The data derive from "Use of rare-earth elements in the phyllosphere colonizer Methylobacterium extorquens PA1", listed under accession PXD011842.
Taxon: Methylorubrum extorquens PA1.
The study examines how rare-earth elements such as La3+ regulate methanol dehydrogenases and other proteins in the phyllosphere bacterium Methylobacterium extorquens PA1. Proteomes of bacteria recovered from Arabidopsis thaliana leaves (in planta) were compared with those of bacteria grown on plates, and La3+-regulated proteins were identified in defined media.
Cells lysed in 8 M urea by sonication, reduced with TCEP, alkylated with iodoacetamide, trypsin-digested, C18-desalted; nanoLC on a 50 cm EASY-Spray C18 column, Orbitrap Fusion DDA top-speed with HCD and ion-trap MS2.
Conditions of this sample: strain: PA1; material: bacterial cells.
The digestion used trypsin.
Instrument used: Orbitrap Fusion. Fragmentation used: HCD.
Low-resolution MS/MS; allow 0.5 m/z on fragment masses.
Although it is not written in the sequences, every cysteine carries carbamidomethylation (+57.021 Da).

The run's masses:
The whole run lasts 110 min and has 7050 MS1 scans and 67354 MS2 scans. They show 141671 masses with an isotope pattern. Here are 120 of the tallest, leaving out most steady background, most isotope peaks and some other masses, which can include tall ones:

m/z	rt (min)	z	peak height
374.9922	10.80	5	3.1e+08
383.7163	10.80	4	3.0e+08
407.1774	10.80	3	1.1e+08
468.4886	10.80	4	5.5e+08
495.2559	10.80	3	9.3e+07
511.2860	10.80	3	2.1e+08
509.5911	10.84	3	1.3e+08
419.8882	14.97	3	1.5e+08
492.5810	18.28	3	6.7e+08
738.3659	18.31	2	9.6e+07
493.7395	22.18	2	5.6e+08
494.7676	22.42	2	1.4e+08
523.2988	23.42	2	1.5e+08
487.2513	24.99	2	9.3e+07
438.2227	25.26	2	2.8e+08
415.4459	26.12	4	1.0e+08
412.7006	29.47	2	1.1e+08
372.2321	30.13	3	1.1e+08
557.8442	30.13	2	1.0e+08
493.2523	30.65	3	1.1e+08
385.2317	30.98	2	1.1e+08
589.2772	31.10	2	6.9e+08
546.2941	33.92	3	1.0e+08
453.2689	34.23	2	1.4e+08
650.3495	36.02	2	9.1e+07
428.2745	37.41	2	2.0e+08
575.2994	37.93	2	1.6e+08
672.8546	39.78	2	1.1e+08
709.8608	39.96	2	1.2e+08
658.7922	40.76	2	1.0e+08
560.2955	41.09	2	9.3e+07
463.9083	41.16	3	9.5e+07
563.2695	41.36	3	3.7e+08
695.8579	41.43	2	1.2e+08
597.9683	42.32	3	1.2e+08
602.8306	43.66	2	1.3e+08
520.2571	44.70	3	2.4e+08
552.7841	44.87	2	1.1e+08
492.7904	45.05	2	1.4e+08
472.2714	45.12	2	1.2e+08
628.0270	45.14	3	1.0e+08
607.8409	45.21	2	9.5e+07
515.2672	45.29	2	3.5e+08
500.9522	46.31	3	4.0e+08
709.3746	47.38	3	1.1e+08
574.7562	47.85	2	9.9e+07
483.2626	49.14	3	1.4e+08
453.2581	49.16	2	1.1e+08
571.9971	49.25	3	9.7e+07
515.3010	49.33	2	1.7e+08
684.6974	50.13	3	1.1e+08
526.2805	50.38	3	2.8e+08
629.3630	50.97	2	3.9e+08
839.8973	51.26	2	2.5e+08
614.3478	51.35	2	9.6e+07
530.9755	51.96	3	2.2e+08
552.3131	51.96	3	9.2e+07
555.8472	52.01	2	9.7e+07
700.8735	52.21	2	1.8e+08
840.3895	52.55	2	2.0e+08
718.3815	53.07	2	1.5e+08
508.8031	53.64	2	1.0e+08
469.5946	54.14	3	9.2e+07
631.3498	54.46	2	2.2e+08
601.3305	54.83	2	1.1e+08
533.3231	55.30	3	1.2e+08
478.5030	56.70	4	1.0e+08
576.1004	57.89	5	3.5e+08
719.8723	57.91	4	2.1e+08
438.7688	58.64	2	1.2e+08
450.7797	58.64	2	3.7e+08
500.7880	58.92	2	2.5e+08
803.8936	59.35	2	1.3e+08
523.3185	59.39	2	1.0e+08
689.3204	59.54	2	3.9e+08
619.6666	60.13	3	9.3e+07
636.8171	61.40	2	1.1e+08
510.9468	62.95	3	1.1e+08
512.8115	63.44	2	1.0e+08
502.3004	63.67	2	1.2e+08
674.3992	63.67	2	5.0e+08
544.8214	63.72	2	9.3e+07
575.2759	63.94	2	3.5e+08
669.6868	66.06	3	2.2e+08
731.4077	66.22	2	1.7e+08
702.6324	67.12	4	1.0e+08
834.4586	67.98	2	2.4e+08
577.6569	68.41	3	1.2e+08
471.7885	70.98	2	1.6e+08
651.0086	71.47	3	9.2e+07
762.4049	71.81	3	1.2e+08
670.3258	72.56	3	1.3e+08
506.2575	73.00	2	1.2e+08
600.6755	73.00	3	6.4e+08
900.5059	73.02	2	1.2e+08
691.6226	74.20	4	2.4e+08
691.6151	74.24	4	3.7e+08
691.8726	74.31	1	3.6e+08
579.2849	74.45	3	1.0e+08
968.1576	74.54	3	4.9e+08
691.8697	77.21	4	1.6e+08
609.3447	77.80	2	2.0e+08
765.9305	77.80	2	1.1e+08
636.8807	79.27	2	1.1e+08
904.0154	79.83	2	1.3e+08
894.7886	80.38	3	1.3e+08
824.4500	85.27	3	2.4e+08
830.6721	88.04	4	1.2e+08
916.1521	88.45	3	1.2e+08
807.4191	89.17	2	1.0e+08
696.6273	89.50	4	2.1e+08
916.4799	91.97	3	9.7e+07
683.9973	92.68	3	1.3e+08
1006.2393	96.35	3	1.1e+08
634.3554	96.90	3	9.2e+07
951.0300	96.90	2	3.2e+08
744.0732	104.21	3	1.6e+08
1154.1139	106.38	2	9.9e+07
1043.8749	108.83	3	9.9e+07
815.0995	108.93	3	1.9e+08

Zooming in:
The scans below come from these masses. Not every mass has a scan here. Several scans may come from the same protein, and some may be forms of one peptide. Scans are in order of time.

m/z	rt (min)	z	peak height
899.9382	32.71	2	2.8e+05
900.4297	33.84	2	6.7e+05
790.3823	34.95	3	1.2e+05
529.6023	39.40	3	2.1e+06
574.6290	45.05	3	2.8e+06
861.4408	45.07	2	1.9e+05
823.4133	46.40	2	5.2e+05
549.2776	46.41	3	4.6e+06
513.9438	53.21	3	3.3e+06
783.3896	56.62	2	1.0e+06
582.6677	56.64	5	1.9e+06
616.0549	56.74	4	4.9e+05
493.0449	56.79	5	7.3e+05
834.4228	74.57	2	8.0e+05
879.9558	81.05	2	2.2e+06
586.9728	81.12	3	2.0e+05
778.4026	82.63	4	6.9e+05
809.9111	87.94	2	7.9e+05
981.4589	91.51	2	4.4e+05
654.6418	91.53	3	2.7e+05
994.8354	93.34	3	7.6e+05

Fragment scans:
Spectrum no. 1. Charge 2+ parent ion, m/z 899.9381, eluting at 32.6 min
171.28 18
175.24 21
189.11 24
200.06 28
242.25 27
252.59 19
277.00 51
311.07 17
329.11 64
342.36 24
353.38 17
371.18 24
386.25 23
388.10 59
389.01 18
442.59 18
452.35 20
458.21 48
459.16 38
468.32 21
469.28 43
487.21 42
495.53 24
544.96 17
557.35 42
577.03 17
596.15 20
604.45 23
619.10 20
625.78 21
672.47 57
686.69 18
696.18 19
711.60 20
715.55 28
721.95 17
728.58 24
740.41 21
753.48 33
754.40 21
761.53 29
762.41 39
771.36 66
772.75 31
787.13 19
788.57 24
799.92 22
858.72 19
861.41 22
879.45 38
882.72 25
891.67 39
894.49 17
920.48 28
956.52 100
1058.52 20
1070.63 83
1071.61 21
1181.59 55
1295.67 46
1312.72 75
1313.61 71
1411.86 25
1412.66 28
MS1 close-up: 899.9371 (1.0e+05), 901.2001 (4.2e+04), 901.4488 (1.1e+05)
Assignment: TSAQVNQNGQVDVEGPR (confidence 99%)
Fragment assignments:
175.24: y1
329.11: y3
458.21: y4
557.35: y5
672.47: y6
771.36: y7
956.52: y9
1070.63: y10
1312.72: y12
1411.86: y13
189.11: b2
388.10: b4
487.21: b5
311.07: y3-H2O
761.53: y14-H2O²⁺
171.28: b2-H2O
242.25: b3-H2O
371.18: b4-NH3
469.28: b5-H2O
389.01: b4+i
1071.61: y10+i
1313.61: y12+i

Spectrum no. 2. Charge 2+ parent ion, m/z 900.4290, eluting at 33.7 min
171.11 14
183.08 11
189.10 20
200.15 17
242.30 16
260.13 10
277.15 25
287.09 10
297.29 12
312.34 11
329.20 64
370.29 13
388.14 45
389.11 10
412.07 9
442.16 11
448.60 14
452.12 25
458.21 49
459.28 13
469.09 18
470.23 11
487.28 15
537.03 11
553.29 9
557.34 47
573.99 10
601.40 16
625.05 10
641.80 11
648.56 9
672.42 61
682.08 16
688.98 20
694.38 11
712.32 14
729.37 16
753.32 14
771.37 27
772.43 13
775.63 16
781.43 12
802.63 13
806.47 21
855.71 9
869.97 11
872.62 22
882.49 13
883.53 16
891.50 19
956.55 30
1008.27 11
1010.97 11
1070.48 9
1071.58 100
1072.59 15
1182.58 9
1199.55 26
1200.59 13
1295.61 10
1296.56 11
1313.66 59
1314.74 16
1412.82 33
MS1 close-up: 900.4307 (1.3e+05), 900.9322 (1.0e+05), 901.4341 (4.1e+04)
Relative to scan 1, the neutral mass is about 0.98 Da heavier. The peaks in common include that scan's b4, b5, y3, y4, y5, y6, y7 and y9.
Assignment: TSAQVNQN(+0.98)GQVDVEGPR (confidence 98%)
Fragment assignments:
329.20: y3
458.21: y4
557.34: y5
672.42: y6
771.37: y7
956.55: y9
1071.58: y10
1199.55: y11
1313.66: y12
1412.82: y13
806.47: y15²⁺
189.10: b2
260.13: b3
388.14: b4
487.28: b5
601.40: b6
729.37: b7
882.49: y8-NH3
1182.58: y11-NH3
1295.61: y12-H2O
171.11: b2-H2O
370.29: b4-H2O
712.32: b7-NH3
891.50: p-H2O²⁺
389.11: b4+i
772.43: y7+i
1072.59: y10+i
1200.59: y11+i
1314.74: y12+i

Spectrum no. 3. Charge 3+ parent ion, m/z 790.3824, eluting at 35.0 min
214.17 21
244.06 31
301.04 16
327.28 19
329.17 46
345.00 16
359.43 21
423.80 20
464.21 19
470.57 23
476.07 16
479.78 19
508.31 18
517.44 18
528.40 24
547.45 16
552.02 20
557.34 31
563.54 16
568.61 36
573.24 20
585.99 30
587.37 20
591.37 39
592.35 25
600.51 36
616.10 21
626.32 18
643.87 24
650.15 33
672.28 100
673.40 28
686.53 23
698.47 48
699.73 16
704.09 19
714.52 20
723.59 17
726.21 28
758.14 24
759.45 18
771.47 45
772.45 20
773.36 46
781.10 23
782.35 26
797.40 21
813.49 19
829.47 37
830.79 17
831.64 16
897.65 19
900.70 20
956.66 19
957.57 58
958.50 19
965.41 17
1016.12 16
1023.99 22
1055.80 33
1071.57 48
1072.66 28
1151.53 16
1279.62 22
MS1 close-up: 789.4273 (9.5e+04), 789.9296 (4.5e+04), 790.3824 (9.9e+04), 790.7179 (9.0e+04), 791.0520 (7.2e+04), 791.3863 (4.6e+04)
Compared with scan 2, the neutral mass is about 569.28 Da heavier. The peaks in common include scan 2's y3, y5, y6, y7 and y10. Moved by the same mass: scan 2's b3 to 829.47 (b9 here), b4 to 957.57 (b10 here).
Assignment: GADPTKTSAQVNQN(+0.98)GQVDVEGPR (confidence 95%)
Fragment assignments:
329.17: y3
557.34: y5
672.28: y6
771.47: y7
1071.57: y10
600.51: y11²⁺
900.70: y17²⁺
244.06: b3
829.47: b9
957.57: b10
585.99: b12²⁺
650.15: b13²⁺
956.66: y9 or b19²⁺
673.40: y6+i
772.45: y7+i
958.50: b10+i
1072.66: y10+i

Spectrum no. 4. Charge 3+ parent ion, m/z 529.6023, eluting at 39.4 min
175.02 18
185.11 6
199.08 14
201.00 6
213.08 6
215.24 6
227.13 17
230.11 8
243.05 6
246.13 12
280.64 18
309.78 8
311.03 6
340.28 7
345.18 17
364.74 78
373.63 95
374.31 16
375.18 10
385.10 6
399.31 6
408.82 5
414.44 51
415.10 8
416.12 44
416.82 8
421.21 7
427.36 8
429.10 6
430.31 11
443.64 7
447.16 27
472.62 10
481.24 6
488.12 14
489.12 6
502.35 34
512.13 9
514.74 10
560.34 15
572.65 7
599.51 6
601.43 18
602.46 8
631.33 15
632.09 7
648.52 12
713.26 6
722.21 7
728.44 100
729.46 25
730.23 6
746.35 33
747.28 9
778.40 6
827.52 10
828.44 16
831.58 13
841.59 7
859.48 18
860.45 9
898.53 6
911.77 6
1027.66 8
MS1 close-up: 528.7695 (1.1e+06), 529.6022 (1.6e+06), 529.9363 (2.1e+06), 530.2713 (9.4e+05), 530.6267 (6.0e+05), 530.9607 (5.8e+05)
Assignment: HGDHIEGIPEVVER (confidence 99%)
Fragment assignments:
175.02: y1
502.35: y4
631.33: y5
728.44: y6
841.59: y7
898.53: y8
1027.66: y9
514.74: y9²⁺
447.16: b4
560.34: b5
280.64: b5²⁺
345.18: b6²⁺
746.35: b7
373.63: b7²⁺
859.48: b8
430.31: b8²⁺
429.10: b4-H2O
364.74: y6²⁺ or b7-H2O²⁺
729.46: y6+i
747.28: b7+i
860.45: b8+i

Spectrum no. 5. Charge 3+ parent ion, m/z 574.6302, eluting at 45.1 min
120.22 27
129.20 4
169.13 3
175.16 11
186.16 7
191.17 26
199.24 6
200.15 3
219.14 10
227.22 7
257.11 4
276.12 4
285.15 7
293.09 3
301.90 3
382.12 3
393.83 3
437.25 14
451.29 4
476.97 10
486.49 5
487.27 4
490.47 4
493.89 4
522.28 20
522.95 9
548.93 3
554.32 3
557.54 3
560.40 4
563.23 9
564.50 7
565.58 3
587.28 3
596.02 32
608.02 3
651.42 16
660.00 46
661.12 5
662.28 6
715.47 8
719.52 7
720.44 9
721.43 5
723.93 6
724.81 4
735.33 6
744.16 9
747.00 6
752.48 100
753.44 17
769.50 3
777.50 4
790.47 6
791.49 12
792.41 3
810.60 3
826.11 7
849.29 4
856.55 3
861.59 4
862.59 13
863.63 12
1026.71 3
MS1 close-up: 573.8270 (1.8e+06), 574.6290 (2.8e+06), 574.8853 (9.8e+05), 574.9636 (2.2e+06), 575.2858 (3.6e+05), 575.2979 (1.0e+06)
Assignment: AFGQQFGLSPEQTRR (confidence 99%)
Fragment assignments:
175.16: y1
560.40: y4
437.25: y7²⁺
493.89: y8²⁺
522.28: y9²⁺
596.02: y10²⁺
660.00: y11²⁺
723.93: y12²⁺
752.48: y13²⁺
826.11: y14²⁺
219.14: b2
276.12: b3
849.29: b8
662.28: b6-NH3
191.17: a2
120.22: imm. F

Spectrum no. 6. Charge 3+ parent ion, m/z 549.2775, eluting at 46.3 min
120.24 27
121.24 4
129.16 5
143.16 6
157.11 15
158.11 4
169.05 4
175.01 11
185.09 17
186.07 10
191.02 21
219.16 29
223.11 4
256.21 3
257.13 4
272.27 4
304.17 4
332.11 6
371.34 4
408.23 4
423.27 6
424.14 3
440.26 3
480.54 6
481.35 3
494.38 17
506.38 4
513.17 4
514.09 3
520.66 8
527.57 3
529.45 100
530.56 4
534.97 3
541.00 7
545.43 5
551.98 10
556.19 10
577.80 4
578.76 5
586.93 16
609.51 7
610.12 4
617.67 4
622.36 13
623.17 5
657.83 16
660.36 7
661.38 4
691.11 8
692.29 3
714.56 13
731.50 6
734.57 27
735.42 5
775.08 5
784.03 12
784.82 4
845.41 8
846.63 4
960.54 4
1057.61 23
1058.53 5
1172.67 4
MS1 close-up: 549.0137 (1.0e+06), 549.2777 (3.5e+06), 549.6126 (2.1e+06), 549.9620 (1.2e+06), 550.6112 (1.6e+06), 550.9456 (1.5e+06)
Assignment: FALAADPDNADLKER (confidence 99%)
Fragment assignments:
175.01: y1
545.43: y4
660.36: y5
731.50: y6
845.41: y7
423.27: y7²⁺
960.54: y8
1057.61: y9
529.45: y9²⁺
1172.67: y10
586.93: y10²⁺
622.36: y11²⁺
657.83: y12²⁺
714.56: y13²⁺
219.16: b2
332.11: b3
157.11: y1-H2O
191.02: a2
520.66: y9-H2O²⁺ or y9-NH3²⁺
120.24: imm. F
661.38: y5+i
1058.53: y9+i

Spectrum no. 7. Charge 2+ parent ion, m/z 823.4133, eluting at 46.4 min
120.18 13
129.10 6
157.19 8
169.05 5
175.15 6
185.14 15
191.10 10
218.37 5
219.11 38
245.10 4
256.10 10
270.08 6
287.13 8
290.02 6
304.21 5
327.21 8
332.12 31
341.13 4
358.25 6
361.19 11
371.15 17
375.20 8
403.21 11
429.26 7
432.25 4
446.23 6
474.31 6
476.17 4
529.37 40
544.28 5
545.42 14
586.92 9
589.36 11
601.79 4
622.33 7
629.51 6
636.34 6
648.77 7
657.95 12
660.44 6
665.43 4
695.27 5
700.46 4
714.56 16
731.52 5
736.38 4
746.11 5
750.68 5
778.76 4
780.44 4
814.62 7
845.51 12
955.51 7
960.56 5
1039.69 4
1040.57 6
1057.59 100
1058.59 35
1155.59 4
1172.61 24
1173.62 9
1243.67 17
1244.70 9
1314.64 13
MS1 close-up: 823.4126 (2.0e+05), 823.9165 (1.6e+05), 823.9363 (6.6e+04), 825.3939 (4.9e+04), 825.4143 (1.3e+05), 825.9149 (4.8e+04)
The same neutral mass as scan 6, at another charge and at about the same time. Recurring here: that scan's y8, y9, y9²⁺, y10, y10²⁺, y11²⁺, y12²⁺ and y13²⁺.
Assignment: FALAADPDNADLKER (confidence 99%)
Fragment assignments:
175.15: y1
432.25: y3
545.42: y4
660.44: y5
731.52: y6
845.51: y7
960.56: y8
1057.59: y9
529.37: y9²⁺
1172.61: y10
586.92: y10²⁺
1243.67: y11
622.33: y11²⁺
1314.64: y12
657.95: y12²⁺
714.56: y13²⁺
219.11: b2
332.12: b3
403.21: b4
474.31: b5
589.36: b6
157.19: y1-H2O
287.13: y2-NH3
1039.69: y9-H2O
1040.57: y9-NH3
1155.59: y10-NH3
191.10: a2
375.20: a4
446.23: a5
814.62: p-H2O²⁺
1058.59: y9+i
1173.62: y10+i
1244.70: y11+i

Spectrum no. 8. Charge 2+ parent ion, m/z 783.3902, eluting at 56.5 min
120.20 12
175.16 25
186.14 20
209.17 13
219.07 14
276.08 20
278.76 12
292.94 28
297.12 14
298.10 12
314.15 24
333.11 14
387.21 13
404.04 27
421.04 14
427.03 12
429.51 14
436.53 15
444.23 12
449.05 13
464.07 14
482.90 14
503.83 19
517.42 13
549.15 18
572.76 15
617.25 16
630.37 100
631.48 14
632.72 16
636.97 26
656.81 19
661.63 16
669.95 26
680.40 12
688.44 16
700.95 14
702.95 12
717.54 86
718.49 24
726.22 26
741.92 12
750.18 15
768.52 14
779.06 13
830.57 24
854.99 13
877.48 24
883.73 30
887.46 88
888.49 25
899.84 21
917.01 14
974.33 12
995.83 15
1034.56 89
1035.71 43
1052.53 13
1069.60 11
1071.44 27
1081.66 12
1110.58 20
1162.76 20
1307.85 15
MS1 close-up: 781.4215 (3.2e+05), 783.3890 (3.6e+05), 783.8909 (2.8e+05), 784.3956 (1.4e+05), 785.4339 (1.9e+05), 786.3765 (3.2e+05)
Relative to scan 5, this peptide measures about 156.10 Da lighter. Recurring here: scan 5's b2 and y1. Moved by the same mass, divided by the ion's charge: scan 5's y9²⁺ to 444.23 (y8²⁺ here).
Assignment: AFGQQFGLSPEQTR (confidence 99%)
Fragment assignments:
175.16: y1
630.37: y5
717.54: y6
830.57: y7
887.46: y8
444.23: y8²⁺
1034.56: y9
219.07: b2
276.08: b3 or y2
387.21: b4-NH3 or y3-NH3
404.04: b4 or y3
1162.76: y10 or b11
120.20: imm. F
631.48: y5+i
718.49: y6+i
888.49: y8+i
1035.71: y9+i

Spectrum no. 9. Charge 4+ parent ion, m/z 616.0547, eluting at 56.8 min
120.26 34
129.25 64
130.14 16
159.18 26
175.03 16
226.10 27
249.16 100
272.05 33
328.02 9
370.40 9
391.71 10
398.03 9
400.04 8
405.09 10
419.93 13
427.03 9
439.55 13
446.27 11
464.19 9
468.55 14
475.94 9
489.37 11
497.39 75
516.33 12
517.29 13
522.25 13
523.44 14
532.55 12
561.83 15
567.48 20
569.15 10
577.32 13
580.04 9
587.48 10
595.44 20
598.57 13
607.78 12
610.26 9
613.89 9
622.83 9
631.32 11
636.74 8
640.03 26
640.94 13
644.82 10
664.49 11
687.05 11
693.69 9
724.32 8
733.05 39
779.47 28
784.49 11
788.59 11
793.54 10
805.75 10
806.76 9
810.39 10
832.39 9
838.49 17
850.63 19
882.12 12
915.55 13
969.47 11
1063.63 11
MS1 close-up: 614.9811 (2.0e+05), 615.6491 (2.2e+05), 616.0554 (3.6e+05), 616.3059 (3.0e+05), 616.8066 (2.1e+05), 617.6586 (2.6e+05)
Assignment: AMKDAFDAFWSQPKPEDPKPR (confidence 99%)
Fragment assignments:
272.05: y2
497.39: y4
249.16: y4²⁺
838.49: y7
419.93: y7²⁺
1063.63: y9
640.03: y11²⁺
733.05: y12²⁺
446.27: b4
517.29: b5
664.49: b6
779.47: b7
832.39: b8-H2O
175.03: y1 or a2
120.26: imm. F
159.18: imm. W

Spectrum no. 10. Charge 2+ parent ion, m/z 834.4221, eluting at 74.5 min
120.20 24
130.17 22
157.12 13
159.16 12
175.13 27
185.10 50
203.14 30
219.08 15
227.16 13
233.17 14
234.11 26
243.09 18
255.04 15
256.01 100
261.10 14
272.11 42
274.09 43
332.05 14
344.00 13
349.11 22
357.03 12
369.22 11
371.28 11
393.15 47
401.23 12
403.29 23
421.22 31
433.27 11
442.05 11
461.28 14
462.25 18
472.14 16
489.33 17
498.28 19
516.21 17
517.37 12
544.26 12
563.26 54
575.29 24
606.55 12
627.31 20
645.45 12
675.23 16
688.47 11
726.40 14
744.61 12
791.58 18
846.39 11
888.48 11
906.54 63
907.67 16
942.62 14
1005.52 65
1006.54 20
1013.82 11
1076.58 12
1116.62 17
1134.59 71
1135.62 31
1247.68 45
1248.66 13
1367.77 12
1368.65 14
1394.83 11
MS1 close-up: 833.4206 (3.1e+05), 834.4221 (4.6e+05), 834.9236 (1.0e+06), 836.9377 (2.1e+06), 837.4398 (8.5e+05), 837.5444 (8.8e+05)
Assignment: TTAFLEVDEVTLDSK (confidence 99%)
Fragment assignments:
234.11: y2
349.11: y3
462.25: y4
563.26: y5
791.58: y7
906.54: y8
1005.52: y9
1134.59: y10
1247.68: y11
1394.83: y12
203.14: b2
274.09: b3
421.22: b4
130.17: y1-NH3
888.48: y8-H2O
1116.62: y10-H2O
185.10: b2-H2O
256.01: b3-H2O
403.29: b4-H2O
516.21: b5-H2O
175.13: a2
393.15: a4
645.45: b6-H2O or y6-NH3
120.20: imm. F
907.67: y8+i
1135.62: y10+i
1248.66: y11+i

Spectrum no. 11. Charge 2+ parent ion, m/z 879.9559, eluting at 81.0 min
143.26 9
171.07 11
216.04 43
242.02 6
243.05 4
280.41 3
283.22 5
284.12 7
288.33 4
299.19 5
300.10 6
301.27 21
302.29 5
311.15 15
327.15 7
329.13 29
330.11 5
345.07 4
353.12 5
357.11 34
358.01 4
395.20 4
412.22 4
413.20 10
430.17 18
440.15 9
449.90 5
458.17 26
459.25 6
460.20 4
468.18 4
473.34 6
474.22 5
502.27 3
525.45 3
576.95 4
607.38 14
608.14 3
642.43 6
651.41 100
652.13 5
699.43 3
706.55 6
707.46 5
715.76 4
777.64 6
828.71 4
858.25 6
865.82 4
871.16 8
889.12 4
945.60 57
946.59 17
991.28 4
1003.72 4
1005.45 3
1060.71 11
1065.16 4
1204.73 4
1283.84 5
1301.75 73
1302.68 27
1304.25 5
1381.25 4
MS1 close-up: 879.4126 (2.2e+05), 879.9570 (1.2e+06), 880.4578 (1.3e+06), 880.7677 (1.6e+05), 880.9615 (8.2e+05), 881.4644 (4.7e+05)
Assignment: SAGLEPGSDPAAVFTALR (confidence 99%)
Fragment assignments:
288.33: y2
607.38: y5
706.55: y6
777.64: y7
945.60: y9
473.34: y9²⁺
1060.71: y10
1204.73: y12
1301.75: y13
651.41: y13²⁺
216.04: b3
329.13: b4
458.17: b5
699.43: b8
1283.84: y13-H2O
311.15: b4-H2O
440.15: b5-H2O
301.27: a4
430.17: a5
871.16: p-H2O²⁺
459.25: b5+i
946.59: y9+i
1302.68: y13+i

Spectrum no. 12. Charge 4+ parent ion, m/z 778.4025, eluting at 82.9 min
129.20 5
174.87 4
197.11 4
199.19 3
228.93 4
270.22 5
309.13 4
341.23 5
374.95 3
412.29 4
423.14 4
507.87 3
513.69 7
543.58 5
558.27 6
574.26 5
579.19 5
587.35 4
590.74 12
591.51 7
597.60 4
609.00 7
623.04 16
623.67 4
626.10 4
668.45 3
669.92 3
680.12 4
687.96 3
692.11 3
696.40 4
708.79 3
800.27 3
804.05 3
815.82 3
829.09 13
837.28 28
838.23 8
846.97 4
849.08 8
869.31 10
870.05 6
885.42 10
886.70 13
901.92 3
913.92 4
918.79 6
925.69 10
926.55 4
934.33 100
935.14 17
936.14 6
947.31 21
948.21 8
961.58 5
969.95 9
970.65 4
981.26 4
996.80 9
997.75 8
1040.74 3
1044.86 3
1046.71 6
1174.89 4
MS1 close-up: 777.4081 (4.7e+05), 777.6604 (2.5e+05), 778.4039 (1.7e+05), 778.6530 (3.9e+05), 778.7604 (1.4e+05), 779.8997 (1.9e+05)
Assignment: KFFPNNEGPAAAPPPPREPQSIFDAIFR (confidence 90%)
Fragment assignments:
837.28: y14²⁺
885.42: y15²⁺
590.74: y15³⁺
969.95: y17²⁺
1040.74: y19²⁺
423.14: b3
869.31: b24³⁺
623.04: b12²⁺ or y16³⁺
934.33: y16²⁺ or b8

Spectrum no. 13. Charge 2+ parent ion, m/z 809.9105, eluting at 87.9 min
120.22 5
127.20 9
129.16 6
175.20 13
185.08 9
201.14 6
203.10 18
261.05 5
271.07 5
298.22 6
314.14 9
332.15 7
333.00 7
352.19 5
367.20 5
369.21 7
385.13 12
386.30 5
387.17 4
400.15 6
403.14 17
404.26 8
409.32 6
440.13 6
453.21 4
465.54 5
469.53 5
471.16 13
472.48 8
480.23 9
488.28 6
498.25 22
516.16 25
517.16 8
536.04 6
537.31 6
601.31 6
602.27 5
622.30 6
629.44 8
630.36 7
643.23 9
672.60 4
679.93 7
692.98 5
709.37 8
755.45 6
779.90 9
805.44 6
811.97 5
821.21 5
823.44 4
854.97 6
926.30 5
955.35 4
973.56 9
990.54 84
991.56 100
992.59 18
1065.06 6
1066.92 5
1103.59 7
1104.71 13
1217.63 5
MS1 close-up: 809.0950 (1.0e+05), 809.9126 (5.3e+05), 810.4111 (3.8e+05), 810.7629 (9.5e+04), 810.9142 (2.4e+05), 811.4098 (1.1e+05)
Assignment: AMEALLPALSMGMQR (confidence 99%)
Fragment assignments:
175.20: y1
622.30: y5
709.37: y6
990.54: y9
1103.59: y10
203.10: b2
332.15: b3
403.14: b4
516.16: b5
629.44: b6
805.44: y7-NH3
973.56: y9-NH3
185.08: b2-H2O
314.14: b3-H2O
385.13: b4-H2O
498.25: b5-H2O
488.28: a5
601.31: a6
517.16: b5+i

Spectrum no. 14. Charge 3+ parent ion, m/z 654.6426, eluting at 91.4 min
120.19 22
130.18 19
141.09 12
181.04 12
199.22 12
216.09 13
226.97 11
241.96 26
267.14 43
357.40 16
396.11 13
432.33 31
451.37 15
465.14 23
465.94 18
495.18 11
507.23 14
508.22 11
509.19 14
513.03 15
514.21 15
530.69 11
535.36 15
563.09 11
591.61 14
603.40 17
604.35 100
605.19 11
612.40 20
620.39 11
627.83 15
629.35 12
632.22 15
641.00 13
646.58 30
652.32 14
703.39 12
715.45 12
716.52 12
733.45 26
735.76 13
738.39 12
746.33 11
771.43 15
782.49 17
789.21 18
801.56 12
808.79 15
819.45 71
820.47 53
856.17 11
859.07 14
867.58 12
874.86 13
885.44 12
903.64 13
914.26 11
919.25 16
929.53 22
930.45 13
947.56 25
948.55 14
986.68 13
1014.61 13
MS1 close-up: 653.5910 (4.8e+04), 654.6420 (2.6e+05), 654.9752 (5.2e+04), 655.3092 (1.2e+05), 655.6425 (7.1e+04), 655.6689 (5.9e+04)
Assignment: MYTMFDILQSQGDASVR (confidence 99%)
Fragment assignments:
432.33: y4
604.35: y6
819.45: y8
947.56: y9
396.11: b3
801.56: b14²⁺
509.19: b4-H2O
267.14: a2
120.19: imm. F
605.19: y6+i
948.55: y9+i

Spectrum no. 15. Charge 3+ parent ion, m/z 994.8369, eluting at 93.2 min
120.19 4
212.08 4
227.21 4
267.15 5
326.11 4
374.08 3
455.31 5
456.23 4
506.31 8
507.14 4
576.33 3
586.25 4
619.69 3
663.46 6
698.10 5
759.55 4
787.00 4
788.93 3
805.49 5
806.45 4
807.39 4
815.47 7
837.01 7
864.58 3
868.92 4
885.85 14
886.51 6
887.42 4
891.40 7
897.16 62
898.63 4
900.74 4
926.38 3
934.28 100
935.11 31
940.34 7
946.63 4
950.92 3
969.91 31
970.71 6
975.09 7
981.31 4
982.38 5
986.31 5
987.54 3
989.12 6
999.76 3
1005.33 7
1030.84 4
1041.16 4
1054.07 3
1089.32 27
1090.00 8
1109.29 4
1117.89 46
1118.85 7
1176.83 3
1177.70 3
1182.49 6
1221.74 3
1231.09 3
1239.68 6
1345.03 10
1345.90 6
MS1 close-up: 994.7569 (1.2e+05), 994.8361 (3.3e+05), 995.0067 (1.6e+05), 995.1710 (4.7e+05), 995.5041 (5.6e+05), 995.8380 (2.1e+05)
Against scan 12, the neutral mass is about 128.09 Da lighter. The peaks in common include that scan's y14²⁺, y15²⁺ and y17²⁺.
Assignment: FFPNNEGPAAAPPPPREPQSIFDAIFR (confidence 90%)
Fragment assignments:
837.01: y14²⁺
885.85: y15²⁺
934.28: y16²⁺
969.91: y17²⁺
1005.33: y18²⁺
1089.32: y20²⁺
1117.89: y21²⁺
1345.03: y25²⁺
897.16: y25³⁺
267.15: a2

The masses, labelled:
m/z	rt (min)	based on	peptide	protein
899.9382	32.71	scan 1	TSAQVNQNGQVDVEGPR	DUF2155 domain-containing protein (A0A1S1P394)
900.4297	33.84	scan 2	TSAQVNQN(+0.98)GQVDVEGPR	DUF2155 domain-containing protein (A0A1S1P394)
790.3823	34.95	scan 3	GADPTKTSAQVNQN(+0.98)GQVDVEGPR	DUF2155 domain-containing protein (A0A1S1P394)
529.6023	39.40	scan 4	HGDHIEGIPEVVER	gloB
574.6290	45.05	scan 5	AFGQQFGLSPEQTRR	DUF937 domain-containing protein (A0AAX3W9V4)
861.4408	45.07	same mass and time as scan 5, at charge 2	AFGQQFGLSPEQTRR	DUF937 domain-containing protein (A0AAX3W9V4)
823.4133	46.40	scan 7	FALAADPDNADLKER	gloB
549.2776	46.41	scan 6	FALAADPDNADLKER	gloB
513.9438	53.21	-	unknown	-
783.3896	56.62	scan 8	AFGQQFGLSPEQTR	DUF937 domain-containing protein (A0AAX3W9V4)
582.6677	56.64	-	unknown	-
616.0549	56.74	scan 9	AMKDAFDAFWSQPKPEDPKPR	DUF937 domain-containing protein (A0AAX3W9V4)
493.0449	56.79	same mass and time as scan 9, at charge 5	AMKDAFDAFWSQPKPEDPKPR	DUF937 domain-containing protein (A0AAX3W9V4)
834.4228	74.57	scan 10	TTAFLEVDEVTLDSK	DUF2155 domain-containing protein (A0A1S1P394)
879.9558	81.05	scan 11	SAGLEPGSDPAAVFTALR	gloB
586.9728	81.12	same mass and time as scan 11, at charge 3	SAGLEPGSDPAAVFTALR	gloB
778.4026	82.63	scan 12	KFFPNNEGPAAAPPPPREPQSIFDAIFR	DUF2155 domain-containing protein (A0A1S1P394)
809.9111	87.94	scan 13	AMEALLPALSMGMQR	DUF937 domain-containing protein (A0AAX3W9V4)
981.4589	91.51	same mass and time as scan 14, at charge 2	MYTMFDILQSQGDASVR	DUF937 domain-containing protein (A0AAX3W9V4)
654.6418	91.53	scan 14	MYTMFDILQSQGDASVR	DUF937 domain-containing protein (A0AAX3W9V4)
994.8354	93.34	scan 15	FFPNNEGPAAAPPPPREPQSIFDAIFR	DUF2155 domain-containing protein (A0A1S1P394)

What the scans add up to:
- Scans 1, 2, 3, 10, 12 and 15: 5 peptides of DUF2155 domain-containing protein (BK022_17145, A0A1S1P394, Methylorubrum extorquens). These scans cover residues 82-96, 157-179 and 192-219 of its 219 residues.
- Scans 4, 6, 7 and 11: 3 peptides of Hydroxyacylglutathione hydrolase (gloB, A0AAX3W9S5, Methylorubrum extorquens). These scans cover residues 61-74, 183-197 and 236-253 of its 259 residues.
- Scans 5, 8, 9, 13 and 14: 5 peptides of DUF937 domain-containing protein (KEC54_14620, A0AAX3W9V4, Methylorubrum extorquens). These scans cover residues 1-47 and 214-234 of its 256 residues.